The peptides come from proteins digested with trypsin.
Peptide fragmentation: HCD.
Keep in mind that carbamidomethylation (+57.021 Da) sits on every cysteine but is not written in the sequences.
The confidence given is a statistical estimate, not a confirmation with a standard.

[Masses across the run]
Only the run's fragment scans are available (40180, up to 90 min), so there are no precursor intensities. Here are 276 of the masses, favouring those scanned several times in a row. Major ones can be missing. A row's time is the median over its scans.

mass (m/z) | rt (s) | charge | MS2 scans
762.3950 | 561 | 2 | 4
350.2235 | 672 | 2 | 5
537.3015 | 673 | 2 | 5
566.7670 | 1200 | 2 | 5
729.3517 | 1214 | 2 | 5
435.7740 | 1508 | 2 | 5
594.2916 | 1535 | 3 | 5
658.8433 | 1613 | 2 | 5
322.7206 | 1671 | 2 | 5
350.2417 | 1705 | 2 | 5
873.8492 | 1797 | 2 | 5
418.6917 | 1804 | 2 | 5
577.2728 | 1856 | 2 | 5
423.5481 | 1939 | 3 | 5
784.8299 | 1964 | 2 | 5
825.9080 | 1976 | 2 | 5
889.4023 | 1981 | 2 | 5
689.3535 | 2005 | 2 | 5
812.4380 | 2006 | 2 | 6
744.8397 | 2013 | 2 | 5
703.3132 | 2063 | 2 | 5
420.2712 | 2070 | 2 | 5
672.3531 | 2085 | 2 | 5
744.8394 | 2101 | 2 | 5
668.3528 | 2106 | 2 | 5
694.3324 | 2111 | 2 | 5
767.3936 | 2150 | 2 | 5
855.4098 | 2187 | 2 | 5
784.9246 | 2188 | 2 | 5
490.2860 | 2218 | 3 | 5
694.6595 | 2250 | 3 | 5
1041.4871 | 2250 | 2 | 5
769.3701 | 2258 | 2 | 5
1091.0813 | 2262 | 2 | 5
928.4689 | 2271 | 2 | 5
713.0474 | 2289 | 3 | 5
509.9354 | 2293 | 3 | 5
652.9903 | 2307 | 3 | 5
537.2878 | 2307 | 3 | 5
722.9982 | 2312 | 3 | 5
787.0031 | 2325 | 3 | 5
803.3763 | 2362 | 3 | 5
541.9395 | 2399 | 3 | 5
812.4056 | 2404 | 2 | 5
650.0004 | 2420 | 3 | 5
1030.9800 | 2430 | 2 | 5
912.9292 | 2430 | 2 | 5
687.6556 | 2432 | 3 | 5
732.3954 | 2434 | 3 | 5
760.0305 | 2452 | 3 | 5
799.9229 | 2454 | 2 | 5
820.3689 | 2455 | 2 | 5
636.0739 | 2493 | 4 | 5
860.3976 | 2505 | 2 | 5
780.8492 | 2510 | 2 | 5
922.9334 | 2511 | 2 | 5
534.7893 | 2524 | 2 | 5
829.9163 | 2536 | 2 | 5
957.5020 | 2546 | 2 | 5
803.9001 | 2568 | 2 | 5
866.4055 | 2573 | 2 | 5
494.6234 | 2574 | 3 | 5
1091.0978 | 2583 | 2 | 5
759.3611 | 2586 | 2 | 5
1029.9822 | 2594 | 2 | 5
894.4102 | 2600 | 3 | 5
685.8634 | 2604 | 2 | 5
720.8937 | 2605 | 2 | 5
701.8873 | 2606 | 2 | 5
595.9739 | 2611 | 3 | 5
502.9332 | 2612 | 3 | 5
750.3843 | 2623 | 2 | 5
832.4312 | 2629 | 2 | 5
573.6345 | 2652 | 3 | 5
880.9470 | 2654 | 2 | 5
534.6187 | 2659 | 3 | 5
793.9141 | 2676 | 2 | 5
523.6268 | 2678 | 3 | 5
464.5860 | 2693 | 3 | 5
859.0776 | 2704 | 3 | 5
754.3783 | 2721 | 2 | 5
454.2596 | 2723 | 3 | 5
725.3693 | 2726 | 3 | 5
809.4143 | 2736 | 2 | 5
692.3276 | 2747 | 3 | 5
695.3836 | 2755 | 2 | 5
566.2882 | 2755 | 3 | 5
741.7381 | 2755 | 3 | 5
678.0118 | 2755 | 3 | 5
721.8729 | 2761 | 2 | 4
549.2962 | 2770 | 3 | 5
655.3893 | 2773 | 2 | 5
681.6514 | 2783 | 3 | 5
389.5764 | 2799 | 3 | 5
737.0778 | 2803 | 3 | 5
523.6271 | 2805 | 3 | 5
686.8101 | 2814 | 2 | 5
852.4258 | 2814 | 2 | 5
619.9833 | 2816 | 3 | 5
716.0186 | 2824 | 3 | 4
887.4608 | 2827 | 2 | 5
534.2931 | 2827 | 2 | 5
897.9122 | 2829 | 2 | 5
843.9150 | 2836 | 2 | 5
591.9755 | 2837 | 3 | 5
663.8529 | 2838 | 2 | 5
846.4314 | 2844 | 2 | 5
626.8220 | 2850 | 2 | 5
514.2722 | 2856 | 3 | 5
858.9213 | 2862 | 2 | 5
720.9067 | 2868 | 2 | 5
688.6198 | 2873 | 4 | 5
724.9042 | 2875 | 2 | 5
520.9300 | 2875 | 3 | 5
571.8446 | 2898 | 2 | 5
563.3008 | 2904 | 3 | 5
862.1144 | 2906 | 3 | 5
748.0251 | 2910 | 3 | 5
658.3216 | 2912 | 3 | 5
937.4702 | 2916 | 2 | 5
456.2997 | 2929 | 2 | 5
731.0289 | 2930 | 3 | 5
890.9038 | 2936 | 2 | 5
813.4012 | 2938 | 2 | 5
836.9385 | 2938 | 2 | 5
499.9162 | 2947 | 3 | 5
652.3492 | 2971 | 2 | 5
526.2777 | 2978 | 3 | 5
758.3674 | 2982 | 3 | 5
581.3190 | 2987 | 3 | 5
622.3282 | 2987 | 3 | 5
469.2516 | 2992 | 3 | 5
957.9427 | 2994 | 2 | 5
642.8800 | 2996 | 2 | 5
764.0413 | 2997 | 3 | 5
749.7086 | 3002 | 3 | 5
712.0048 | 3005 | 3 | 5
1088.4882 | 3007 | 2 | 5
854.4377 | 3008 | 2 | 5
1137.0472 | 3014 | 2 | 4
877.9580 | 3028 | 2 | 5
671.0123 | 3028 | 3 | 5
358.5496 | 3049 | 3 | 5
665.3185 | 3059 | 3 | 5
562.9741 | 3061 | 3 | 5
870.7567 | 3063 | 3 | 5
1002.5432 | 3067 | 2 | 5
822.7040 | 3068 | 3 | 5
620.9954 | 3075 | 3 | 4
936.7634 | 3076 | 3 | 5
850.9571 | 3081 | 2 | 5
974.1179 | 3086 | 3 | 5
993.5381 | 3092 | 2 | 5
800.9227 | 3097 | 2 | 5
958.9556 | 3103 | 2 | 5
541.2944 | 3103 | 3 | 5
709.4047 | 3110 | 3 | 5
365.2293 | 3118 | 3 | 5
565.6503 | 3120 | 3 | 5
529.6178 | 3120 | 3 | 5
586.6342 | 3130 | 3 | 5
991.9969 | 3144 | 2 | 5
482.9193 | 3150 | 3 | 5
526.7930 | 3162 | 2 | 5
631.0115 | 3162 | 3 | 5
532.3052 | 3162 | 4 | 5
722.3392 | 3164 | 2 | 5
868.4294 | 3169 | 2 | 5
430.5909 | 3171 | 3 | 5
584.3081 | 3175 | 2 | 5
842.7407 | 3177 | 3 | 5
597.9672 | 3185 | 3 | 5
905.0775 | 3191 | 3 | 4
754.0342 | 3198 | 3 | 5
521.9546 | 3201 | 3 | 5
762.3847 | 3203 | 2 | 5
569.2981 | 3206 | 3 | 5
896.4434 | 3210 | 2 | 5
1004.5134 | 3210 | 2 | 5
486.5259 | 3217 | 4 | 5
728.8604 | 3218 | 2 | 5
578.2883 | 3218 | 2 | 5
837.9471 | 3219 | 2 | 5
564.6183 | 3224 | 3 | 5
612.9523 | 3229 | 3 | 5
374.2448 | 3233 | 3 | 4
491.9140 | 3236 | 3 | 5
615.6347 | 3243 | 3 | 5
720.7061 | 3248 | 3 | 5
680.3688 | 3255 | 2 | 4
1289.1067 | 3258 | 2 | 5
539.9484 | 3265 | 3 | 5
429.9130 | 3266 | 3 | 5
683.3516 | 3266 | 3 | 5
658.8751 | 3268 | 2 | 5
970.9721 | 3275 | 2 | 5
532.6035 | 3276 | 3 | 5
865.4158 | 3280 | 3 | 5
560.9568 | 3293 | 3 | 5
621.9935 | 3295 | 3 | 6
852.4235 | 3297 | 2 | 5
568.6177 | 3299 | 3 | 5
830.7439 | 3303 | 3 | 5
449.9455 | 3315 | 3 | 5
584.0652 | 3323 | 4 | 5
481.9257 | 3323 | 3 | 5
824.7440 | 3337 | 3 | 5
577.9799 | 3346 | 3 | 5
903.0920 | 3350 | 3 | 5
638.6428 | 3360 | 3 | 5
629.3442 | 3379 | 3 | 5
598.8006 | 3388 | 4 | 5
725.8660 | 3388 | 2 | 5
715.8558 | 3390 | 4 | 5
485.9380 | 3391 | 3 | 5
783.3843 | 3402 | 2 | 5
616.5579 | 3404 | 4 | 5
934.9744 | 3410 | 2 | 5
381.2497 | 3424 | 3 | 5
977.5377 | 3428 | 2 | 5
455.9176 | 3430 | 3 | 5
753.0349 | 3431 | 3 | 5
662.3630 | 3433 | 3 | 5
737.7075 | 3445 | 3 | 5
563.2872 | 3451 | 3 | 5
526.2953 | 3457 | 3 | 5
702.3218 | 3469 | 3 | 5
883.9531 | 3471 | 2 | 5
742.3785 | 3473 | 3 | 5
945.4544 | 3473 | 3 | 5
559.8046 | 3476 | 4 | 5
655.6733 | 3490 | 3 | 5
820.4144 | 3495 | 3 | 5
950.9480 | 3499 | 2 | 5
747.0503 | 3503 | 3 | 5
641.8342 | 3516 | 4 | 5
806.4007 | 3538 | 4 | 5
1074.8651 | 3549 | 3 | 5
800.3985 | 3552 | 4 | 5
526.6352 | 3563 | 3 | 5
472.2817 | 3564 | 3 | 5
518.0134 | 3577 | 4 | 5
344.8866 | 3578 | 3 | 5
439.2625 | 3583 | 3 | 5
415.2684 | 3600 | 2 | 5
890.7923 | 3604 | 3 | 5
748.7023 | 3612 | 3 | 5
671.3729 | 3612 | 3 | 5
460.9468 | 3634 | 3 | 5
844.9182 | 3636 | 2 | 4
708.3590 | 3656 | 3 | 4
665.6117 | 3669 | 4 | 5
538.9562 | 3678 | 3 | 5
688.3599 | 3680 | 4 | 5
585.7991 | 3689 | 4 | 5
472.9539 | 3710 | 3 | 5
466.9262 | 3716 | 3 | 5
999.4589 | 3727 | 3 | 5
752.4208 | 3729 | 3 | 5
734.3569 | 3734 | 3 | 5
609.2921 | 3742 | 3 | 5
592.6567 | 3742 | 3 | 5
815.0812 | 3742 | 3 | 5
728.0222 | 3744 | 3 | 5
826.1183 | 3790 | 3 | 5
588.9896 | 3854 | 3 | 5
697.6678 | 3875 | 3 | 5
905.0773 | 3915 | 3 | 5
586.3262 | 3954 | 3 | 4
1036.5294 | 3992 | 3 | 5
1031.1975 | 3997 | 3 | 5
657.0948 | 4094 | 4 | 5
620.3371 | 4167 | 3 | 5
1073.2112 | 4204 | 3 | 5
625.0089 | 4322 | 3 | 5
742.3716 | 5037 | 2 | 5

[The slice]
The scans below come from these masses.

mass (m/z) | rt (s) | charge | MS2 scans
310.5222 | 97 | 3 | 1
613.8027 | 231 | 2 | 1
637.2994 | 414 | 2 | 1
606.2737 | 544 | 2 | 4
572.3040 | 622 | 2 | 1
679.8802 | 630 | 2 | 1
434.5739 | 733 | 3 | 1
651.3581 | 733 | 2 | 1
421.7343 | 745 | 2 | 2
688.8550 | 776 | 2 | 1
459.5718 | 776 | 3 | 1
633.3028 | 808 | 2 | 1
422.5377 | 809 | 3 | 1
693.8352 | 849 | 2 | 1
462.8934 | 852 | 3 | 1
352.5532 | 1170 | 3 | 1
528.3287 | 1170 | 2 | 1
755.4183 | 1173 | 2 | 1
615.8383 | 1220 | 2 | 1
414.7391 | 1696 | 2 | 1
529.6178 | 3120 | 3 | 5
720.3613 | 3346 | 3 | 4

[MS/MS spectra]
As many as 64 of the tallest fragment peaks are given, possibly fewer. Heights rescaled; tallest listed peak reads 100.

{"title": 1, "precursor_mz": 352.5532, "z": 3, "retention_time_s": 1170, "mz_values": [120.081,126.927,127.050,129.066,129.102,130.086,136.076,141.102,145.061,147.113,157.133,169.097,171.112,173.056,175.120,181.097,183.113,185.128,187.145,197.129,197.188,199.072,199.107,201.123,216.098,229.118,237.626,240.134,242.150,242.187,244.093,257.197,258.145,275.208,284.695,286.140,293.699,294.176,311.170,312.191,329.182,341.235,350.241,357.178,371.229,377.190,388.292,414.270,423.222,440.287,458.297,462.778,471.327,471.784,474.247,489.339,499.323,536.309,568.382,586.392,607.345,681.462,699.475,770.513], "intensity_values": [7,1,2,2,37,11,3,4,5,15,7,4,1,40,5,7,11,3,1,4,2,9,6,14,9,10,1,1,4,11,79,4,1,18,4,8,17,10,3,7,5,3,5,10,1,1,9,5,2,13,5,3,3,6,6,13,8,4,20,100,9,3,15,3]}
Fragment assignments:
147.113 → y1 +K
275.208 → y2 +K
388.292 → y3 +I
489.339 → y4 +T
586.392 → y5 +P
293.699 → y5++
699.475 → y6 +L
350.241 → y6++
770.513 → y7 +A
414.270 → y8++ +G
471.784 → y9++ +D
229.118 → b2 +ID
286.140 → b3 +G
357.178 → b4 +A
129.102 → y1-H2O
130.086 → y1-NH3
257.197 → y2-H2O
471.327 → y4-H2O
568.382 → y5-H2O
284.695 → y5-H2O++
681.462 → y6-H2O
341.235 → y6-H2O++
462.778 → y9-H2O++
201.123 → a2
258.145 → a3
329.182 → a4
129.066 → int(GA)
145.061 → int(DG-CO)
157.133 → int(AL-CO)
171.112 → int(PT-CO)
173.056 → int(DG)
181.097 → int(PT-H2O)
185.128 → int(AL)
199.107 → int(PT)
242.150 → int(GAL)
242.187 → int(IK)
244.093 → int(DGA)
312.191 → int(LPT)
440.287 → int(PTIK)
Best candidate: IDGALPTIKK
Probability: 0.99

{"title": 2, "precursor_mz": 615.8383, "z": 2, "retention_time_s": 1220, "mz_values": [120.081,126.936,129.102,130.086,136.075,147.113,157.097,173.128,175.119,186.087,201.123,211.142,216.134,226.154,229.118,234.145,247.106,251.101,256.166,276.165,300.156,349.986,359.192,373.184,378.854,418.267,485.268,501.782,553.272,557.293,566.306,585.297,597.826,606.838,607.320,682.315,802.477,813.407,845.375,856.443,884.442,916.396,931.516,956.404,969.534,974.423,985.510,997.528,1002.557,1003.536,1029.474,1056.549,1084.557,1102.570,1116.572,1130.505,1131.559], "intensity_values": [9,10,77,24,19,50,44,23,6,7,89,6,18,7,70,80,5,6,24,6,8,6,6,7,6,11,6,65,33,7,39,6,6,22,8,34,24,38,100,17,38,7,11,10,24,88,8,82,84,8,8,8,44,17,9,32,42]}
Fragment assignments:
147.113 → y1 +K
234.145 → y2 +S
418.267 → y4 +AL
802.477 → y7 +LRD
931.516 → y8 +E
1002.557 → y9 +A
501.782 → y9++
566.306 → y10++ +E
229.118 → b2 +VE
300.156 → b3 +A
813.407 → b7
884.442 → b8 +A
997.528 → b9 +L
1084.557 → b10 +S
129.102 → y1-H2O
130.086 → y1-NH3
216.134 → y2-H2O
557.293 → y10-H2O++
201.123 → a2
969.534 → a9
606.838 → parent-H2O++
607.320 → parent-NH3++
Best candidate: VEAELRDALSK
Probability: 0.99
Looks chimeric with: VGVEYEYNTR/2 at m/z 615.29, with b2 157.097, y1 175.119, b3 256.166, y2 276.165, y4 553.272, y5 682.315, y6 845.375, y7 974.423, y9 1130.505

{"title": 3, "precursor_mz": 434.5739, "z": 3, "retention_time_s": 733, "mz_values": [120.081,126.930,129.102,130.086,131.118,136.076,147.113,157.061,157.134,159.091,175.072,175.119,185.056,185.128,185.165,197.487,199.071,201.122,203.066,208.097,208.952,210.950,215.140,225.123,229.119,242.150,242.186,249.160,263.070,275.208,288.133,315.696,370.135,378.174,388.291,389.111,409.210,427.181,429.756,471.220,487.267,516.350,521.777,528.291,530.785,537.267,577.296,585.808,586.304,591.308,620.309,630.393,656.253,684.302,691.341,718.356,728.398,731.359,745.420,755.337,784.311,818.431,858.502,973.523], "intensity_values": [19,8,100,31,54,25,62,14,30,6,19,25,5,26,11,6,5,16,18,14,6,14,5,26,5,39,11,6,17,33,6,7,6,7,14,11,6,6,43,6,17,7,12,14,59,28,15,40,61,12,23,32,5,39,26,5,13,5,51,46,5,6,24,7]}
Fragment assignments:
147.113 → y1 +K
275.208 → y2 +K
388.291 → y3 +I
516.350 → y4 +Q
630.393 → y5 +N
315.696 → y5++
745.420 → y6 +D
858.502 → y7 +L
429.756 → y7++
973.523 → y8 +D
487.267 → y8++
530.785 → y9++ +S
242.150 → b2 +LQ
129.102 → y1-H2O
130.086 → y1-NH3
728.398 → y6-NH3
521.777 → y9-H2O++
585.808 → y10-H2O++
586.304 → y10-NH3++
225.123 → b2-NH3
427.181 → b4-NH3
175.072 → int(SD-CO)
185.056 → int(SD-H2O)
201.122 → int(DL-CO)
203.066 → int(SD)
229.119 → int(DL)
242.186 → int(IK)
471.220 → int(LDNQ)
Best candidate: LQSDLDNQIKK
Probability: 0.99

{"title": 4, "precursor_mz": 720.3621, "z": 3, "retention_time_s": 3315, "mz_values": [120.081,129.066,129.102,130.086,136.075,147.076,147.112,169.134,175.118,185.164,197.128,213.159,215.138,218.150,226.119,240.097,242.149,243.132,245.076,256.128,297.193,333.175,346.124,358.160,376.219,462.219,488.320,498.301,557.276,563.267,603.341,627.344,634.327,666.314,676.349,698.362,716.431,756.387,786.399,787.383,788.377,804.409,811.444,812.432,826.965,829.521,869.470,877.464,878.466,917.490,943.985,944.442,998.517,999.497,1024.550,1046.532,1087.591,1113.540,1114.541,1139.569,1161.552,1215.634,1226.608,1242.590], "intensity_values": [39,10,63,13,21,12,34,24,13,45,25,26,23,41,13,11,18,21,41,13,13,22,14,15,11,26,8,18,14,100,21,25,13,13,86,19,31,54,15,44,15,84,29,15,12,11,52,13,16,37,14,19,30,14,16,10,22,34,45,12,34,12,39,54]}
Fragment assignments:
147.112 → y1 +K
218.150 → y2 +A
333.175 → y3 +D
462.219 → y4 +E
563.267 → y5 +T
676.349 → y6 +I
804.409 → y7 +Q
917.490 → y8 +L
1046.532 → y9 +E
1161.552 → y10 +D
498.301 → b4
627.344 → b5 +E
756.387 → b6 +E
869.470 → b7 +L
998.517 → b8 +E
1113.540 → b9 +D
557.276 → b9++
1242.590 → b10 +E
129.102 → y1-H2O
130.086 → y1-NH3
786.399 → y7-H2O
787.383 → y7-NH3
120.081 → b2-H2O++
197.128 → int(IT-H2O)
215.138 → int(IT)
242.149 → int(QI)
243.132 → int(IE)
245.076 → int(ED)
346.124 → int(TED)
358.160 → int(LED)
1114.541 → b9 M+1
Best candidate: KQQIEELEDELQITEDAK
Probability: 0.99

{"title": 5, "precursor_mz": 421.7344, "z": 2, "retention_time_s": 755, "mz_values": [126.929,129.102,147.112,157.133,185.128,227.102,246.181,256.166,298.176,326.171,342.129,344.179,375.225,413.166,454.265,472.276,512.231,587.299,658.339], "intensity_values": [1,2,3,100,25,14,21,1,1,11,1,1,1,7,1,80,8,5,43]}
Fragment assignments:
147.112 → y1 +K
246.181 → y2 +V
375.225 → y3 +E
472.276 → y4 +P
587.299 → y5 +D
658.339 → y6 +A
185.128 → b2 +AI
256.166 → b3 +A
129.102 → y1-H2O
454.265 → y4-H2O
157.133 → a2
227.102 → int(PE)
326.171 → int(PEV)
342.129 → int(DPE)
413.166 → int(ADPE)
Best candidate: AIADPEVK
Probability: 0.99

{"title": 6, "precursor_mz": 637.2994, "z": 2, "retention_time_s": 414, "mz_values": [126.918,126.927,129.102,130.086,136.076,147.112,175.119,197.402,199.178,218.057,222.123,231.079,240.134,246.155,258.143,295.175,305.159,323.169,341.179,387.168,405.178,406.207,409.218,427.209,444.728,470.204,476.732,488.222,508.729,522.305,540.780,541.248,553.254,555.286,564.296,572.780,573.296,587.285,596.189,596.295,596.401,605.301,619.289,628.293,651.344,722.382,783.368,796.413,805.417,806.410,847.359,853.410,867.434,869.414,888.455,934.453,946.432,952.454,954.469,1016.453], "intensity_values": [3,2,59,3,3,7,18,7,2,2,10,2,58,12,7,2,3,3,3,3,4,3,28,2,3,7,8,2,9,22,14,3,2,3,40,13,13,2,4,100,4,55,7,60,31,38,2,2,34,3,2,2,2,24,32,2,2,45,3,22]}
Fragment assignments:
175.119 → y1 +R
246.155 → y2 +A
409.218 → y3 +Y
522.305 → y4 +I
651.344 → y5 +E
722.382 → y6 +A
869.414 → y7 +M[Oxidation]
1016.453 → y8 +M[Oxidation]
508.729 → y8++
572.780 → y9++ +K
258.143 → b2 +EK
405.178 → b3 +M[Oxidation]
805.417 → y7-CH4SO
952.454 → y8-CH4SO
476.732 → y8-CH4SO++
540.780 → y9-CH4SO++
240.134 → b2-H2O
341.179 → b3-CH4SO
387.168 → b3-H2O
847.359 → b7-H2O
605.301 → parent-CH4SO++
628.293 → parent-H2O++
136.076 → immonium Y
Best candidate: EKM[Oxidation]M[Oxidation]AEIYAR
Probability: 0.99

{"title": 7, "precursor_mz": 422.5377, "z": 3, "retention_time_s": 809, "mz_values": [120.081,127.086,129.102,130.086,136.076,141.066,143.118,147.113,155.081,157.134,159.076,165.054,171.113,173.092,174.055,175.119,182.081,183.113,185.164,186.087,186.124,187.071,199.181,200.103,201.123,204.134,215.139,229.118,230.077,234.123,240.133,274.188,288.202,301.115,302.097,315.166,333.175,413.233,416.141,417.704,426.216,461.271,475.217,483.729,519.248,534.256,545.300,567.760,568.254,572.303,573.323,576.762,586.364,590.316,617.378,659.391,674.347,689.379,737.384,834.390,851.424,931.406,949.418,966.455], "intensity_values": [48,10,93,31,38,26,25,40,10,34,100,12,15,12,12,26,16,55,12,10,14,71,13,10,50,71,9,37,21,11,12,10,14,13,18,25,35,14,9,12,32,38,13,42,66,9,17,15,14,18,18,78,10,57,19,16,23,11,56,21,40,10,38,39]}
Fragment assignments:
147.113 → y1 +K
204.134 → y2 +G
333.175 → y3 +E
461.271 → y4 +K
590.316 → y5 +E
737.384 → y6 +F
851.424 → y7 +N
426.216 → y7++
966.455 → y8 +D
483.729 → y8++
519.248 → y9++ +A
576.762 → y10++ +D
229.118 → b2 +LD
129.102 → y1-H2O
130.086 → y1-NH3
186.124 → y2-H2O
315.166 → y3-H2O
572.303 → y5-H2O
834.390 → y7-NH3
417.704 → y7-NH3++
949.418 → y8-NH3
475.217 → y8-NH3++
567.760 → y10-H2O++
568.254 → y10-NH3++
201.123 → a2
159.076 → int(DA-CO)
187.071 → int(DA)
230.077 → int(DN)
301.115 → int(ADN)
302.097 → int(DAD)
416.141 → int(DADN)
534.256 → int(FEKE)
120.081 → immonium F
Best candidate: LDADNFEKEGK
Probability: 0.99

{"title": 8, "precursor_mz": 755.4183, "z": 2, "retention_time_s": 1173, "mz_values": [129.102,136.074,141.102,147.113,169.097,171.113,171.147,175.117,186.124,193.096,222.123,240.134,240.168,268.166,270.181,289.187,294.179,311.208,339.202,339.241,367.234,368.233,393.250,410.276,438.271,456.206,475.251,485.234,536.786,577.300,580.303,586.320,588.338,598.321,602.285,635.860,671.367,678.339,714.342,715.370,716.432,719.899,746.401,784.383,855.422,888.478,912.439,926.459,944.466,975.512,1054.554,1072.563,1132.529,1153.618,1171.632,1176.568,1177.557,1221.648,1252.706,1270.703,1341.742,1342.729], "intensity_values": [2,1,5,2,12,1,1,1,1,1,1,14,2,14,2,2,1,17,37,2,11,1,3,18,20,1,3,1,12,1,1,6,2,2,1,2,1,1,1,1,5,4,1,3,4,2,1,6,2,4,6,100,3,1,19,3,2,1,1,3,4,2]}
Fragment assignments:
147.113 → y1 +K
289.187 → y3 +AA
475.251 → y5 +GE
588.338 → y6 +I
716.432 → y7 +K
888.478 → y9 +GD
975.512 → y10 +S
1072.563 → y11 +P
536.786 → y11++
1171.632 → y12 +V
586.320 → y12++
1270.703 → y13 +V
635.860 → y13++
1341.742 → y14 +A
671.367 → y14++
719.899 → y15++ +P
169.097 → b2 +AP
240.134 → b3 +A
339.202 → b4 +V
438.271 → b5 +V
1221.648 → b13
129.102 → y1-H2O
1054.554 → y11-H2O
1153.618 → y12-H2O
222.123 → b3-H2O
141.102 → a2
311.208 → a4
410.276 → a5
171.113 → int(AV)
268.166 → int(PAV)
270.181 → int(AVV)
367.234 → int(PAVV)
485.234 → int(PSGDK)
598.321 → int(PSGDKI)
Best candidate: APAVVPSGDKIGEAAK
Probability: 0.99

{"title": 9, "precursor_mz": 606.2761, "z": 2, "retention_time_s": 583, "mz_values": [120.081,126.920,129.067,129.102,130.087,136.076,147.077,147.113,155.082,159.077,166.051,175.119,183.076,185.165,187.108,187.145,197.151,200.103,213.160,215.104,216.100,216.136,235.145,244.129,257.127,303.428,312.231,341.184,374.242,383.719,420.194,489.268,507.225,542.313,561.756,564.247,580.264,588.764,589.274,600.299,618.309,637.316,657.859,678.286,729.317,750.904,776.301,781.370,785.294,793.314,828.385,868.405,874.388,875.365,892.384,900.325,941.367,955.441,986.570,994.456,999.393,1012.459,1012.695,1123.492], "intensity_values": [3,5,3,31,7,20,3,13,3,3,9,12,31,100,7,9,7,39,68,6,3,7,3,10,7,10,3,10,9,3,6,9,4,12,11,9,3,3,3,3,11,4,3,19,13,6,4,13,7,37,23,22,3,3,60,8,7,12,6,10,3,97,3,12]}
Fragment assignments:
147.113 → y1 +K
374.242 → y3 +NL
489.268 → y4 +D
618.309 → y5 +E
781.370 → y6 +Y
868.405 → y7 +S
955.441 → y8 +S
1012.459 → y9 +G
200.103 → b2 +AQ
257.127 → b3 +G
129.102 → y1-H2O
130.087 → y1-NH3
600.299 → y5-H2O
994.456 → y9-H2O
1123.492 → y10-NH3
561.756 → y10-H2O++
183.076 → b2-NH3
136.076 → immonium Y
Best candidate: AQGSSYEDNLK
Probability: 0.90

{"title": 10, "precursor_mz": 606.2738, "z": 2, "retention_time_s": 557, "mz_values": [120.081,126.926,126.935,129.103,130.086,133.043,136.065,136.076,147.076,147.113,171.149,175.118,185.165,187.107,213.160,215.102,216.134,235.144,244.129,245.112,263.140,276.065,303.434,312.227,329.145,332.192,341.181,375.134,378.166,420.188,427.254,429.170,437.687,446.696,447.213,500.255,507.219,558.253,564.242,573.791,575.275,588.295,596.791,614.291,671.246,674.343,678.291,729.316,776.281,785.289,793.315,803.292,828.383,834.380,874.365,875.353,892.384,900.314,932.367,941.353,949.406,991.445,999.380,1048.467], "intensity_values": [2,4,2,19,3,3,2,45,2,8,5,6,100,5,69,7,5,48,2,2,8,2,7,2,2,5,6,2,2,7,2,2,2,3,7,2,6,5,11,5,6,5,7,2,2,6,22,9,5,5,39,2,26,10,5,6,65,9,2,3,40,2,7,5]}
Fragment assignments:
147.113 → y1 +K
332.192 → y3 +NA
447.213 → y4 +D
575.275 → y5 +Q
674.343 → y6 +V
834.380 → y7 +C
949.406 → y8 +D
1048.467 → y9 +V
263.140 → b2 +YV
378.166 → b3 +D
129.103 → y1-H2O
130.086 → y1-NH3
558.253 → y5-NH3
932.367 → y8-NH3
235.144 → a2
375.134 → int(VDC)
429.170 → int(QDNA)
133.043 → immonium C(cam)
136.076 → immonium Y
Best candidate: YVDCVQDNAK
Probability: 0.99

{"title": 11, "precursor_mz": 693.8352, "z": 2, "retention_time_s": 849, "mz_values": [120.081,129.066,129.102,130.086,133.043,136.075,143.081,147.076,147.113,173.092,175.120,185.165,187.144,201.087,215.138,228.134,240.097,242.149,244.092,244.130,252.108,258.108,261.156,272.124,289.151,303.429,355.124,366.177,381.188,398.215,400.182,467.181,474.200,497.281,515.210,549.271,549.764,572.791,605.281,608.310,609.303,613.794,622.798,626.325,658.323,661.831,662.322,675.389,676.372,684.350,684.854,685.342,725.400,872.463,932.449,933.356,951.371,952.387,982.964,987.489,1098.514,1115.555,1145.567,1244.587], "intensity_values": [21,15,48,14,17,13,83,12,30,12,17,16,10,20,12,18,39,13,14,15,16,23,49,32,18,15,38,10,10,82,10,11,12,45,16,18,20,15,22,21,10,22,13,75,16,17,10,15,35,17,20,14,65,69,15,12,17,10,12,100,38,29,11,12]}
Fragment assignments:
147.113 → y1 +K
261.156 → y2 +N
398.215 → y3 +H
497.281 → y4 +V
626.325 → y5 +E
725.400 → y6 +V
872.463 → y7 +F
987.489 → y8 +D
1115.555 → y9 +Q
1244.587 → y10 +E
622.798 → y10++
658.323 → y11++ +A
143.081 → b2 +AA
272.124 → b3 +E
400.182 → b4 +Q
515.210 → b5 +D
129.102 → y1-H2O
130.086 → y1-NH3
381.188 → y3-NH3
608.310 → y5-H2O
609.303 → y5-NH3
1098.514 → y9-NH3
549.271 → y9-H2O++
549.764 → y9-NH3++
613.794 → y10-H2O++
244.130 → a3
173.092 → int(AE-CO)
201.087 → int(AE)
240.097 → int(EQ-H2O)
244.092 → int(QD)
252.108 → int(HN)
258.108 → int(EQ)
366.177 → int(EVH)
120.081 → immonium F
Best candidate: AAEQDFVEVHNK
Probability: 0.99

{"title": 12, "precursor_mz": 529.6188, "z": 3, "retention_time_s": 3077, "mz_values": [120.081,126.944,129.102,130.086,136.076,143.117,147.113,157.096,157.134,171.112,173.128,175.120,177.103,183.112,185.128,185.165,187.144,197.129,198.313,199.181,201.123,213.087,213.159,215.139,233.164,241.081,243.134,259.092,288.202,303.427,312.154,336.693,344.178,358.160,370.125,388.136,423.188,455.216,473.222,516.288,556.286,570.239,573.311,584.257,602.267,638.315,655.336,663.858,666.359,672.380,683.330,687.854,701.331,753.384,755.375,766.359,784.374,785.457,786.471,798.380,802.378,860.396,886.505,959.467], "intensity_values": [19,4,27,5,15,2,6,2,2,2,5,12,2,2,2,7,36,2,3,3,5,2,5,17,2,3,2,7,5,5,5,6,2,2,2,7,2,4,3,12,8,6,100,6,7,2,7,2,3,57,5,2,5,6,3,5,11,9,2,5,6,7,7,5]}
Fragment assignments: no assignments
Best candidate: unidentified

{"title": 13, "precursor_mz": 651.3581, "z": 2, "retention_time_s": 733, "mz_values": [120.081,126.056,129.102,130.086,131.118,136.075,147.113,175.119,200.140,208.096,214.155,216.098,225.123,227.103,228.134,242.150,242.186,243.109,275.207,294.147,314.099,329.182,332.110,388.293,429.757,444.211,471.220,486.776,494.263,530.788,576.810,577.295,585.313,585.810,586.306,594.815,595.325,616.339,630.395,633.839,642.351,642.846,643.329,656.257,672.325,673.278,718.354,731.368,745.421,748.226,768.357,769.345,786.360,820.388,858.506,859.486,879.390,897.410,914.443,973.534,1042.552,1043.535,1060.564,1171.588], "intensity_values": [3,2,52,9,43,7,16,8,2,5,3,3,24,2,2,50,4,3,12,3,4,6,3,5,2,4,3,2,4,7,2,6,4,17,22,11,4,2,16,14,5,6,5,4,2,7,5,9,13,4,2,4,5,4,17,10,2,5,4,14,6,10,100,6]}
Same neutral mass as scan 3, in a different charge state and at about the same time. Shared peaks include that scan's y2, y3, y5, y6, y7, y7++, y8 and y9++.
Fragment assignments:
147.113 → y1 +K
275.207 → y2 +K
388.293 → y3 +I
630.395 → y5 +NQ
745.421 → y6 +D
858.506 → y7 +L
429.757 → y7++
973.534 → y8 +D
1060.564 → y9 +S
530.788 → y9++
594.815 → y10++ +Q
242.150 → b2 +LQ
329.182 → b3 +S
444.211 → b4 +D
672.325 → b6 +LD
786.360 → b7 +N
129.102 → y1-H2O
130.086 → y1-NH3
1042.552 → y9-H2O
1043.535 → y9-NH3
1171.588 → y10-NH3
585.810 → y10-H2O++
586.306 → y10-NH3++
225.123 → b2-NH3
768.357 → b7-H2O
769.345 → b7-NH3
214.155 → a2
642.351 → parent-H2O++
642.846 → parent-NH3++
216.098 → int(QS)
242.186 → int(IK)
243.109 → int(NQ)
471.220 → int(LDNQ)
Best candidate: LQSDLDNQIKK
Probability: 0.99

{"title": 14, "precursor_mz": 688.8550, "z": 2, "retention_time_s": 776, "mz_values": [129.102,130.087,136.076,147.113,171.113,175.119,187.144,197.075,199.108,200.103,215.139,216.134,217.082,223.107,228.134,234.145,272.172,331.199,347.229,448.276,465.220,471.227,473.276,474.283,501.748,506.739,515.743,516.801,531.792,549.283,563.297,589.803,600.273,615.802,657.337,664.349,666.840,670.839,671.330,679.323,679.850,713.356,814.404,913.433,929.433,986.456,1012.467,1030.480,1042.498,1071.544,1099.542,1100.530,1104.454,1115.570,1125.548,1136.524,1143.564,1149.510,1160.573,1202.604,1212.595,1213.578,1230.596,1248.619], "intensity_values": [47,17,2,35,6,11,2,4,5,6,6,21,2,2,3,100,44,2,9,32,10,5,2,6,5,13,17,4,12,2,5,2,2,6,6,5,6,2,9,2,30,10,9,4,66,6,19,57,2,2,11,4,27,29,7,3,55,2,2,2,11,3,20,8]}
Fragment assignments:
147.113 → y1 +K
234.145 → y2 +S
347.229 → y3 +I
448.276 → y4 +T
664.349 → y6 +TD
531.792 → y9++ +REL
200.103 → b2 +AQ
471.227 → b4 +DR
600.273 → b5 +E
713.356 → b6 +L
814.404 → b7 +T
929.433 → b8 +D
465.220 → b8++
1030.480 → b9 +T
515.743 → b9++
1143.564 → b10 +I
1230.596 → b11 +S
615.802 → b11++
129.102 → y1-H2O
130.087 → y1-NH3
216.134 → y2-H2O
1160.573 → y10-NH3
1012.467 → b9-H2O
506.739 → b9-H2O++
1125.548 → b10-H2O
1212.595 → b11-H2O
1213.578 → b11-NH3
1115.570 → a10
1202.604 → a11
679.850 → parent-H2O++
187.144 → int(LT-CO)
215.139 → int(LT)
217.082 → int(TD)
Best candidate: AQDRELTDTISK
Probability: 0.99

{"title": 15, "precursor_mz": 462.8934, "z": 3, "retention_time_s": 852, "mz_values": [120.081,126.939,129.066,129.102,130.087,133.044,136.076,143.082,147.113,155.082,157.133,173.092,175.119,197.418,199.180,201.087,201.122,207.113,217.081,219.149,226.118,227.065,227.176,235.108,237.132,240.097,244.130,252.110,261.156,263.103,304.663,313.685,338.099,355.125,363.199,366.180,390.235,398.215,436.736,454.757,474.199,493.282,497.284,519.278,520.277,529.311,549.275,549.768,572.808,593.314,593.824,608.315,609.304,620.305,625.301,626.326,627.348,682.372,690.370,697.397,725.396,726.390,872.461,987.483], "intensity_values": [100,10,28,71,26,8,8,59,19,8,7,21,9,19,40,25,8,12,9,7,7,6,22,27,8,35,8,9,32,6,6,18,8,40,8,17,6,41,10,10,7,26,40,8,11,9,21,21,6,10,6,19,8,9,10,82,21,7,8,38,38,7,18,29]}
The same neutral mass as scan 11, in a different charge state and at about the same time. Recurring here: that scan's y1, y2, y3, y4, y5, y6, y7 and y8.
Fragment assignments:
147.113 → y1 +K
261.156 → y2 +N
398.215 → y3 +H
497.284 → y4 +V
626.326 → y5 +E
725.396 → y6 +V
363.199 → y6++
872.461 → y7 +F
436.736 → y7++
987.483 → y8 +D
143.082 → b2 +AA
129.102 → y1-H2O
130.087 → y1-NH3
608.315 → y5-H2O
609.304 → y5-NH3
304.663 → y5-H2O++
549.275 → y9-H2O++
549.768 → y9-NH3++
244.130 → a3
173.092 → int(AE-CO)
201.087 → int(AE)
235.108 → int(DF-CO)
237.132 → int(VH)
252.110 → int(HN)
263.103 → int(DF)
366.180 → int(EVH)
120.081 → immonium F
Best candidate: AAEQDFVEVHNK
Probability: 0.99

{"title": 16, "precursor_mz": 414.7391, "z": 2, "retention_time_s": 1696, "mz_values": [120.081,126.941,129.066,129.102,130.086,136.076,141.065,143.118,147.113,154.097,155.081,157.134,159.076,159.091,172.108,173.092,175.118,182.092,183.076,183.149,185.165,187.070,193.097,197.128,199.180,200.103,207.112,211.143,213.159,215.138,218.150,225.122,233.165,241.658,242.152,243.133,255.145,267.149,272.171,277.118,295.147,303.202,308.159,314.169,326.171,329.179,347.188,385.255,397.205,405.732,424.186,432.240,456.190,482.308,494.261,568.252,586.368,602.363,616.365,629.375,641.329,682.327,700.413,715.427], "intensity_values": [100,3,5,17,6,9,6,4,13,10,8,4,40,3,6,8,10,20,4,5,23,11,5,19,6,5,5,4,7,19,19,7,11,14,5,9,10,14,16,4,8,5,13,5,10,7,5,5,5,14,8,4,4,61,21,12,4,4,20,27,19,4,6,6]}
Fragment assignments:
175.118 → y1 +R
272.171 → y2 +P
385.255 → y3 +L
482.308 → y4 +P
241.658 → y4++
629.375 → y5 +F
700.413 → y6 +A
200.103 → b2 +QA
255.145 → y2-NH3
182.092 → b2-H2O
183.076 → b2-NH3
172.108 → a2
405.732 → parent-H2O++
120.081 → immonium F
Best candidate: QAFPLPR
Probability: 0.99

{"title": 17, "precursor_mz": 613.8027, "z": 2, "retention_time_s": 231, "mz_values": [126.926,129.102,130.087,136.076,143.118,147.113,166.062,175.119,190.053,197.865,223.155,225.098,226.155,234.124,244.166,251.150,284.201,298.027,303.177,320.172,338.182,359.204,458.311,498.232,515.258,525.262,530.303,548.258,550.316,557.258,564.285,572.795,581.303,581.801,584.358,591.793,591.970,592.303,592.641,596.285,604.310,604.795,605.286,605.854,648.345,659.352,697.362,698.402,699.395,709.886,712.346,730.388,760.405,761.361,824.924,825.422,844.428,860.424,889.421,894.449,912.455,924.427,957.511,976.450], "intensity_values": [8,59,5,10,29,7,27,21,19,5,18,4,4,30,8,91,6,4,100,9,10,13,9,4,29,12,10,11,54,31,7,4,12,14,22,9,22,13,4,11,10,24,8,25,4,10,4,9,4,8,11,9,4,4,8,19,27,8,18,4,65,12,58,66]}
Fragment assignments:
175.119 → y1 +R
303.177 → y2 +Q
515.258 → y4 +PD
761.361 → y6 +M[Oxidation]V
889.421 → y7 +Q
976.450 → y8 +S
557.258 → y9++ +H
251.150 → b2 +LH
338.182 → b3 +S
712.346 → b6 +QM[Oxidation]V
924.427 → b8 +PD
498.232 → y4-NH3
697.362 → y6-CH4SO
825.422 → y7-CH4SO
912.455 → y8-CH4SO
525.262 → y9-CH4SO++
548.258 → y9-H2O++
320.172 → b3-H2O
648.345 → b6-CH4SO
860.424 → b8-CH4SO
223.155 → a2
581.801 → parent-CH4SO++
604.795 → parent-H2O++
605.286 → parent-NH3++
Best candidate: LHSQM[Oxidation]VPDQR
Probability: 0.98

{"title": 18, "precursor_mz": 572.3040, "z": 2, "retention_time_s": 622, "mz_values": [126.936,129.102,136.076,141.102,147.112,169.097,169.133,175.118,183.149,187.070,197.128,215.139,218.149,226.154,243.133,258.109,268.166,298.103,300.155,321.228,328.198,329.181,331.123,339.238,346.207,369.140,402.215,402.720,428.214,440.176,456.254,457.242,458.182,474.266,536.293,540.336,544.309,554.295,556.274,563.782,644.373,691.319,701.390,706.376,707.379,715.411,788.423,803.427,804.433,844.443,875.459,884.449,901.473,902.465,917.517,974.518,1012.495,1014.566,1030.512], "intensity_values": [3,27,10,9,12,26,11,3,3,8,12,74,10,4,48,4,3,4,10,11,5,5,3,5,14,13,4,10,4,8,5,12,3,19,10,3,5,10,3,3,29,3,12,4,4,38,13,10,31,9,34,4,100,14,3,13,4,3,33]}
Fragment assignments:
147.112 → y1 +K
218.149 → y2 +A
346.207 → y3 +Q
474.266 → y4 +Q
644.373 → y6 +AV
715.411 → y7 +A
844.443 → y8 +E
901.473 → y9 +G
1030.512 → y10 +E
243.133 → b2 +IE
300.155 → b3 +G
129.102 → y1-H2O
328.198 → y3-H2O
329.181 → y3-NH3
456.254 → y4-H2O
457.242 → y4-NH3
884.449 → y9-NH3
1012.495 → y10-H2O
215.139 → a2
187.070 → int(EG)
258.109 → int(GEA)
Best candidate: IEGEAAVQQAK
Probability: 0.99

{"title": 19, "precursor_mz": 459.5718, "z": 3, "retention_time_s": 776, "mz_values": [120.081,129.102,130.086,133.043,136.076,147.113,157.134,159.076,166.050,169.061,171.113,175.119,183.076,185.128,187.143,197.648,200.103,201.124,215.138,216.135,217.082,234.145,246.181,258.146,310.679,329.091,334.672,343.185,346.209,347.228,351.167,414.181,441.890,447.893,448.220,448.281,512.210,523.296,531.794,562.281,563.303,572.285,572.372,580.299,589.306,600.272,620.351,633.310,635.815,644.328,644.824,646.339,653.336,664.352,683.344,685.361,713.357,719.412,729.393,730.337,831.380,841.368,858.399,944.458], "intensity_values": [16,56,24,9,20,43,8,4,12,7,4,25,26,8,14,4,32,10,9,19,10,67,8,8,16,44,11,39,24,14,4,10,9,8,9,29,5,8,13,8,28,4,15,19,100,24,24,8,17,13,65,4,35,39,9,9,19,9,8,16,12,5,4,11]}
The same neutral mass as scan 14, at another charge and at about the same time. The peaks in common include that scan's b5, b6, y1, y2, y3, y4, y6 and y9++.
Fragment assignments:
147.113 → y1 +K
234.145 → y2 +S
347.228 → y3 +I
448.281 → y4 +T
563.303 → y5 +D
664.352 → y6 +T
531.794 → y9++ +REL
589.306 → y10++ +D
653.336 → y11++ +Q
200.103 → b2 +AQ
600.272 → b5 +DRE
713.357 → b6 +L
572.285 → b10++
129.102 → y1-H2O
130.086 → y1-NH3
216.135 → y2-H2O
646.339 → y6-H2O
580.299 → y10-H2O++
644.328 → y11-H2O++
644.824 → y11-NH3++
183.076 → b2-NH3
685.361 → a6
187.143 → int(LT-CO)
201.124 → int(IS)
215.138 → int(LT)
217.082 → int(TD)
Best candidate: AQDRELTDTISK
Probability: 0.99

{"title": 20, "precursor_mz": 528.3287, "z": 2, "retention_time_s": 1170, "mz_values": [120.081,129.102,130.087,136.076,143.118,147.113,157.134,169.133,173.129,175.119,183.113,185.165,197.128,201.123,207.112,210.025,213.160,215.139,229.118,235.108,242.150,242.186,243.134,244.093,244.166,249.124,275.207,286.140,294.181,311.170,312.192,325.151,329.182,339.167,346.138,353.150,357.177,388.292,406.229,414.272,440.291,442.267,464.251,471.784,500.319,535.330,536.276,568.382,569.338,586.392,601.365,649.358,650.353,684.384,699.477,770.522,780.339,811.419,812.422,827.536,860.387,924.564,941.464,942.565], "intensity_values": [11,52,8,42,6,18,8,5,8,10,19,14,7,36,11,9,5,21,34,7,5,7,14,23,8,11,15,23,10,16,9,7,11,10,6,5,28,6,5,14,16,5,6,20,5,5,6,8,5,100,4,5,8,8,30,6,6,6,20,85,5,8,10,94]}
The same neutral mass as scan 1, at another charge and at about the same time. The peaks in common include that scan's y1, y2, y3, y5, y6, y7, y8++ and y9++.
Fragment assignments:
147.113 → y1 +K
275.207 → y2 +K
388.292 → y3 +I
586.392 → y5 +PT
699.477 → y6 +L
770.522 → y7 +A
827.536 → y8 +G
414.272 → y8++
942.565 → y9 +D
471.784 → y9++
229.118 → b2 +ID
286.140 → b3 +G
357.177 → b4 +A
129.102 → y1-H2O
130.087 → y1-NH3
568.382 → y5-H2O
339.167 → b4-H2O
650.353 → b7-H2O
201.123 → a2
329.182 → a4
197.128 → int(TI-H2O)
215.139 → int(TI)
242.150 → int(GAL)
242.186 → int(IK)
244.093 → int(DGA)
294.181 → int(LPT-H2O)
312.192 → int(LPT)
440.291 → int(PTIK)
Best candidate: IDGALPTIKK
Probability: 0.99

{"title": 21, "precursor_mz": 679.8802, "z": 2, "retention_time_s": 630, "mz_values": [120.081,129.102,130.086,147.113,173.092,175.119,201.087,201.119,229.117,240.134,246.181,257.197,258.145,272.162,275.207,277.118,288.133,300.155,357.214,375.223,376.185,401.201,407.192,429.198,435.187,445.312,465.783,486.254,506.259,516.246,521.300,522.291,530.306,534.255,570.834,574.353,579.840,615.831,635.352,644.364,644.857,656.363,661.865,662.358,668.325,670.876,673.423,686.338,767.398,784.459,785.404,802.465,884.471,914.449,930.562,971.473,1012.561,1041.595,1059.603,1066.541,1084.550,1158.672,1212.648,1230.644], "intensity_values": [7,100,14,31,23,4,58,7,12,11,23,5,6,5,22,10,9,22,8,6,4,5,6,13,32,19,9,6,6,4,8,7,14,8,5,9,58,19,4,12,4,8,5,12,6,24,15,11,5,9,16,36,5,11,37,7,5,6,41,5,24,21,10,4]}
Fragment assignments:
147.113 → y1 +K
275.207 → y2 +K
445.312 → y4 +GL
574.353 → y5 +E
673.423 → y6 +V
802.465 → y7 +E
930.562 → y8 +K
465.783 → y8++
1059.603 → y9 +E
530.306 → y9++
1158.672 → y10 +V
579.840 → y10++
644.364 → y11++ +E
201.087 → b2 +AE
300.155 → b3 +V
429.198 → b4 +E
686.338 → b6 +KE
785.404 → b7 +V
914.449 → b8 +E
971.473 → b9 +G
1084.550 → b10 +L
1212.648 → b11 +K
129.102 → y1-H2O
130.086 → y1-NH3
257.197 → y2-H2O
784.459 → y7-H2O
1041.595 → y9-H2O
521.300 → y9-H2O++
570.834 → y10-H2O++
635.352 → y11-H2O++
668.325 → b6-H2O
767.398 → b7-H2O
1066.541 → b10-H2O
173.092 → a2
272.162 → a3
401.201 → a4
670.876 → parent-H2O++
229.117 → int(EV)
240.134 → int(EK-H2O)
258.145 → int(EK)
357.214 → int(VEK)
486.254 → int(EVEK)
Best candidate: AEVEKEVEGLKK
Probability: 0.99

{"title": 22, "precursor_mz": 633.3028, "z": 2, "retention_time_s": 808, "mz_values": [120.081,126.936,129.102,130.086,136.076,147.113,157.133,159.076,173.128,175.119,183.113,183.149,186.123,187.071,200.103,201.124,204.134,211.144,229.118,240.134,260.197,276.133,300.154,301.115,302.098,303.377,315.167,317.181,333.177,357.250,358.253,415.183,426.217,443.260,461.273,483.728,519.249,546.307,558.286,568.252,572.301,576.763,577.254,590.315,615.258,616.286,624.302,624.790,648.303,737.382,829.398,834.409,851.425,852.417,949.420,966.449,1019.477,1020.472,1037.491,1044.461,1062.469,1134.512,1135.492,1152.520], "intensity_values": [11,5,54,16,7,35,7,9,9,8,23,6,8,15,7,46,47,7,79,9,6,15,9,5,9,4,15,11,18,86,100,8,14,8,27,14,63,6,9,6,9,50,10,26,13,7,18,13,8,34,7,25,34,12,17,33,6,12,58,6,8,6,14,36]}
Same neutral mass as scan 7, at another charge and at about the same time. Shared peaks include scan 7's y5, y6, y7, y7++, y8, y8++, y9++ and y10++.
Fragment assignments:
147.113 → y1 +K
204.134 → y2 +G
333.177 → y3 +E
461.273 → y4 +K
590.315 → y5 +E
737.382 → y6 +F
851.425 → y7 +N
426.217 → y7++
966.449 → y8 +D
483.728 → y8++
1037.491 → y9 +A
519.249 → y9++
1152.520 → y10 +D
576.763 → y10++
229.118 → b2 +LD
300.154 → b3 +A
415.183 → b4 +D
1062.469 → b9
129.102 → y1-H2O
130.086 → y1-NH3
186.123 → y2-H2O
315.167 → y3-H2O
443.260 → y4-H2O
572.301 → y5-H2O
949.420 → y8-NH3
1019.477 → y9-H2O
1020.472 → y9-NH3
1134.512 → y10-H2O
1135.492 → y10-NH3
568.252 → y10-NH3++
1044.461 → b9-H2O
201.124 → a2
624.302 → parent-H2O++
624.790 → parent-NH3++
159.076 → int(DA-CO)
187.071 → int(DA)
301.115 → int(ADN)
302.098 → int(DAD)
120.081 → immonium F
Best candidate: LDADNFEKEGK
Probability: 0.99

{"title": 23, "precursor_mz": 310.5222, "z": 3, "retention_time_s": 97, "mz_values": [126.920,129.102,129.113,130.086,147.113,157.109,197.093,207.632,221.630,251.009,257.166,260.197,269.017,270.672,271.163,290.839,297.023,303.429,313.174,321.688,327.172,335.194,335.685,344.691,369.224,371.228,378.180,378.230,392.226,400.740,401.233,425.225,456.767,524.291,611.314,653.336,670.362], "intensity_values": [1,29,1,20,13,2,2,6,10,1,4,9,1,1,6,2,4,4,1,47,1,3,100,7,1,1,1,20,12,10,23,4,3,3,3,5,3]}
Fragment assignments:
147.113 → y1 +K
260.197 → y2 +L
157.109 → b2++ +RR
221.630 → b3++ +E
271.163 → b4++ +V
670.362 → b5 +E
335.685 → b5++
392.226 → b6++ +L
129.102 → y1-H2O
130.086 → y1-NH3
371.228 → y3-H2O
425.225 → b3-NH3
524.291 → b4-NH3
653.336 → b5-NH3
327.172 → b5-NH3++
129.113 → a1
Best candidate: RREVELK
Probability: 0.90

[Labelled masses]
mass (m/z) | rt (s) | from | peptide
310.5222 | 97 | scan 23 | RREVELK
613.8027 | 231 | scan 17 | LHSQM[Oxidation]VPDQR
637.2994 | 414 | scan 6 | EKM[Oxidation]M[Oxidation]AEIYAR
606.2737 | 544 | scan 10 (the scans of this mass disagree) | YVDCVQDNAK
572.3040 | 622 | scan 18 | IEGEAAVQQAK
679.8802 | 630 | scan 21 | AEVEKEVEGLKK
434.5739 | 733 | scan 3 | LQSDLDNQIKK
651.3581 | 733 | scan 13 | LQSDLDNQIKK
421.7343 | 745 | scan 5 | AIADPEVK
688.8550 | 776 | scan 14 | AQDRELTDTISK
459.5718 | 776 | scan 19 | AQDRELTDTISK
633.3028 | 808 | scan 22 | LDADNFEKEGK
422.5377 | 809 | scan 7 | LDADNFEKEGK
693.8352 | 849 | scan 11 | AAEQDFVEVHNK
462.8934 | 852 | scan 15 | AAEQDFVEVHNK
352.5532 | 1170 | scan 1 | IDGALPTIKK
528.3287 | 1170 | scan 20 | IDGALPTIKK
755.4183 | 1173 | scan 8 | APAVVPSGDKIGEAAK
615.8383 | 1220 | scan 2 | VEAELRDALSK
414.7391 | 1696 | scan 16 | QAFPLPR
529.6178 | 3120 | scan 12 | no label
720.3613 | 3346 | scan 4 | KQQIEELEDELQITEDAK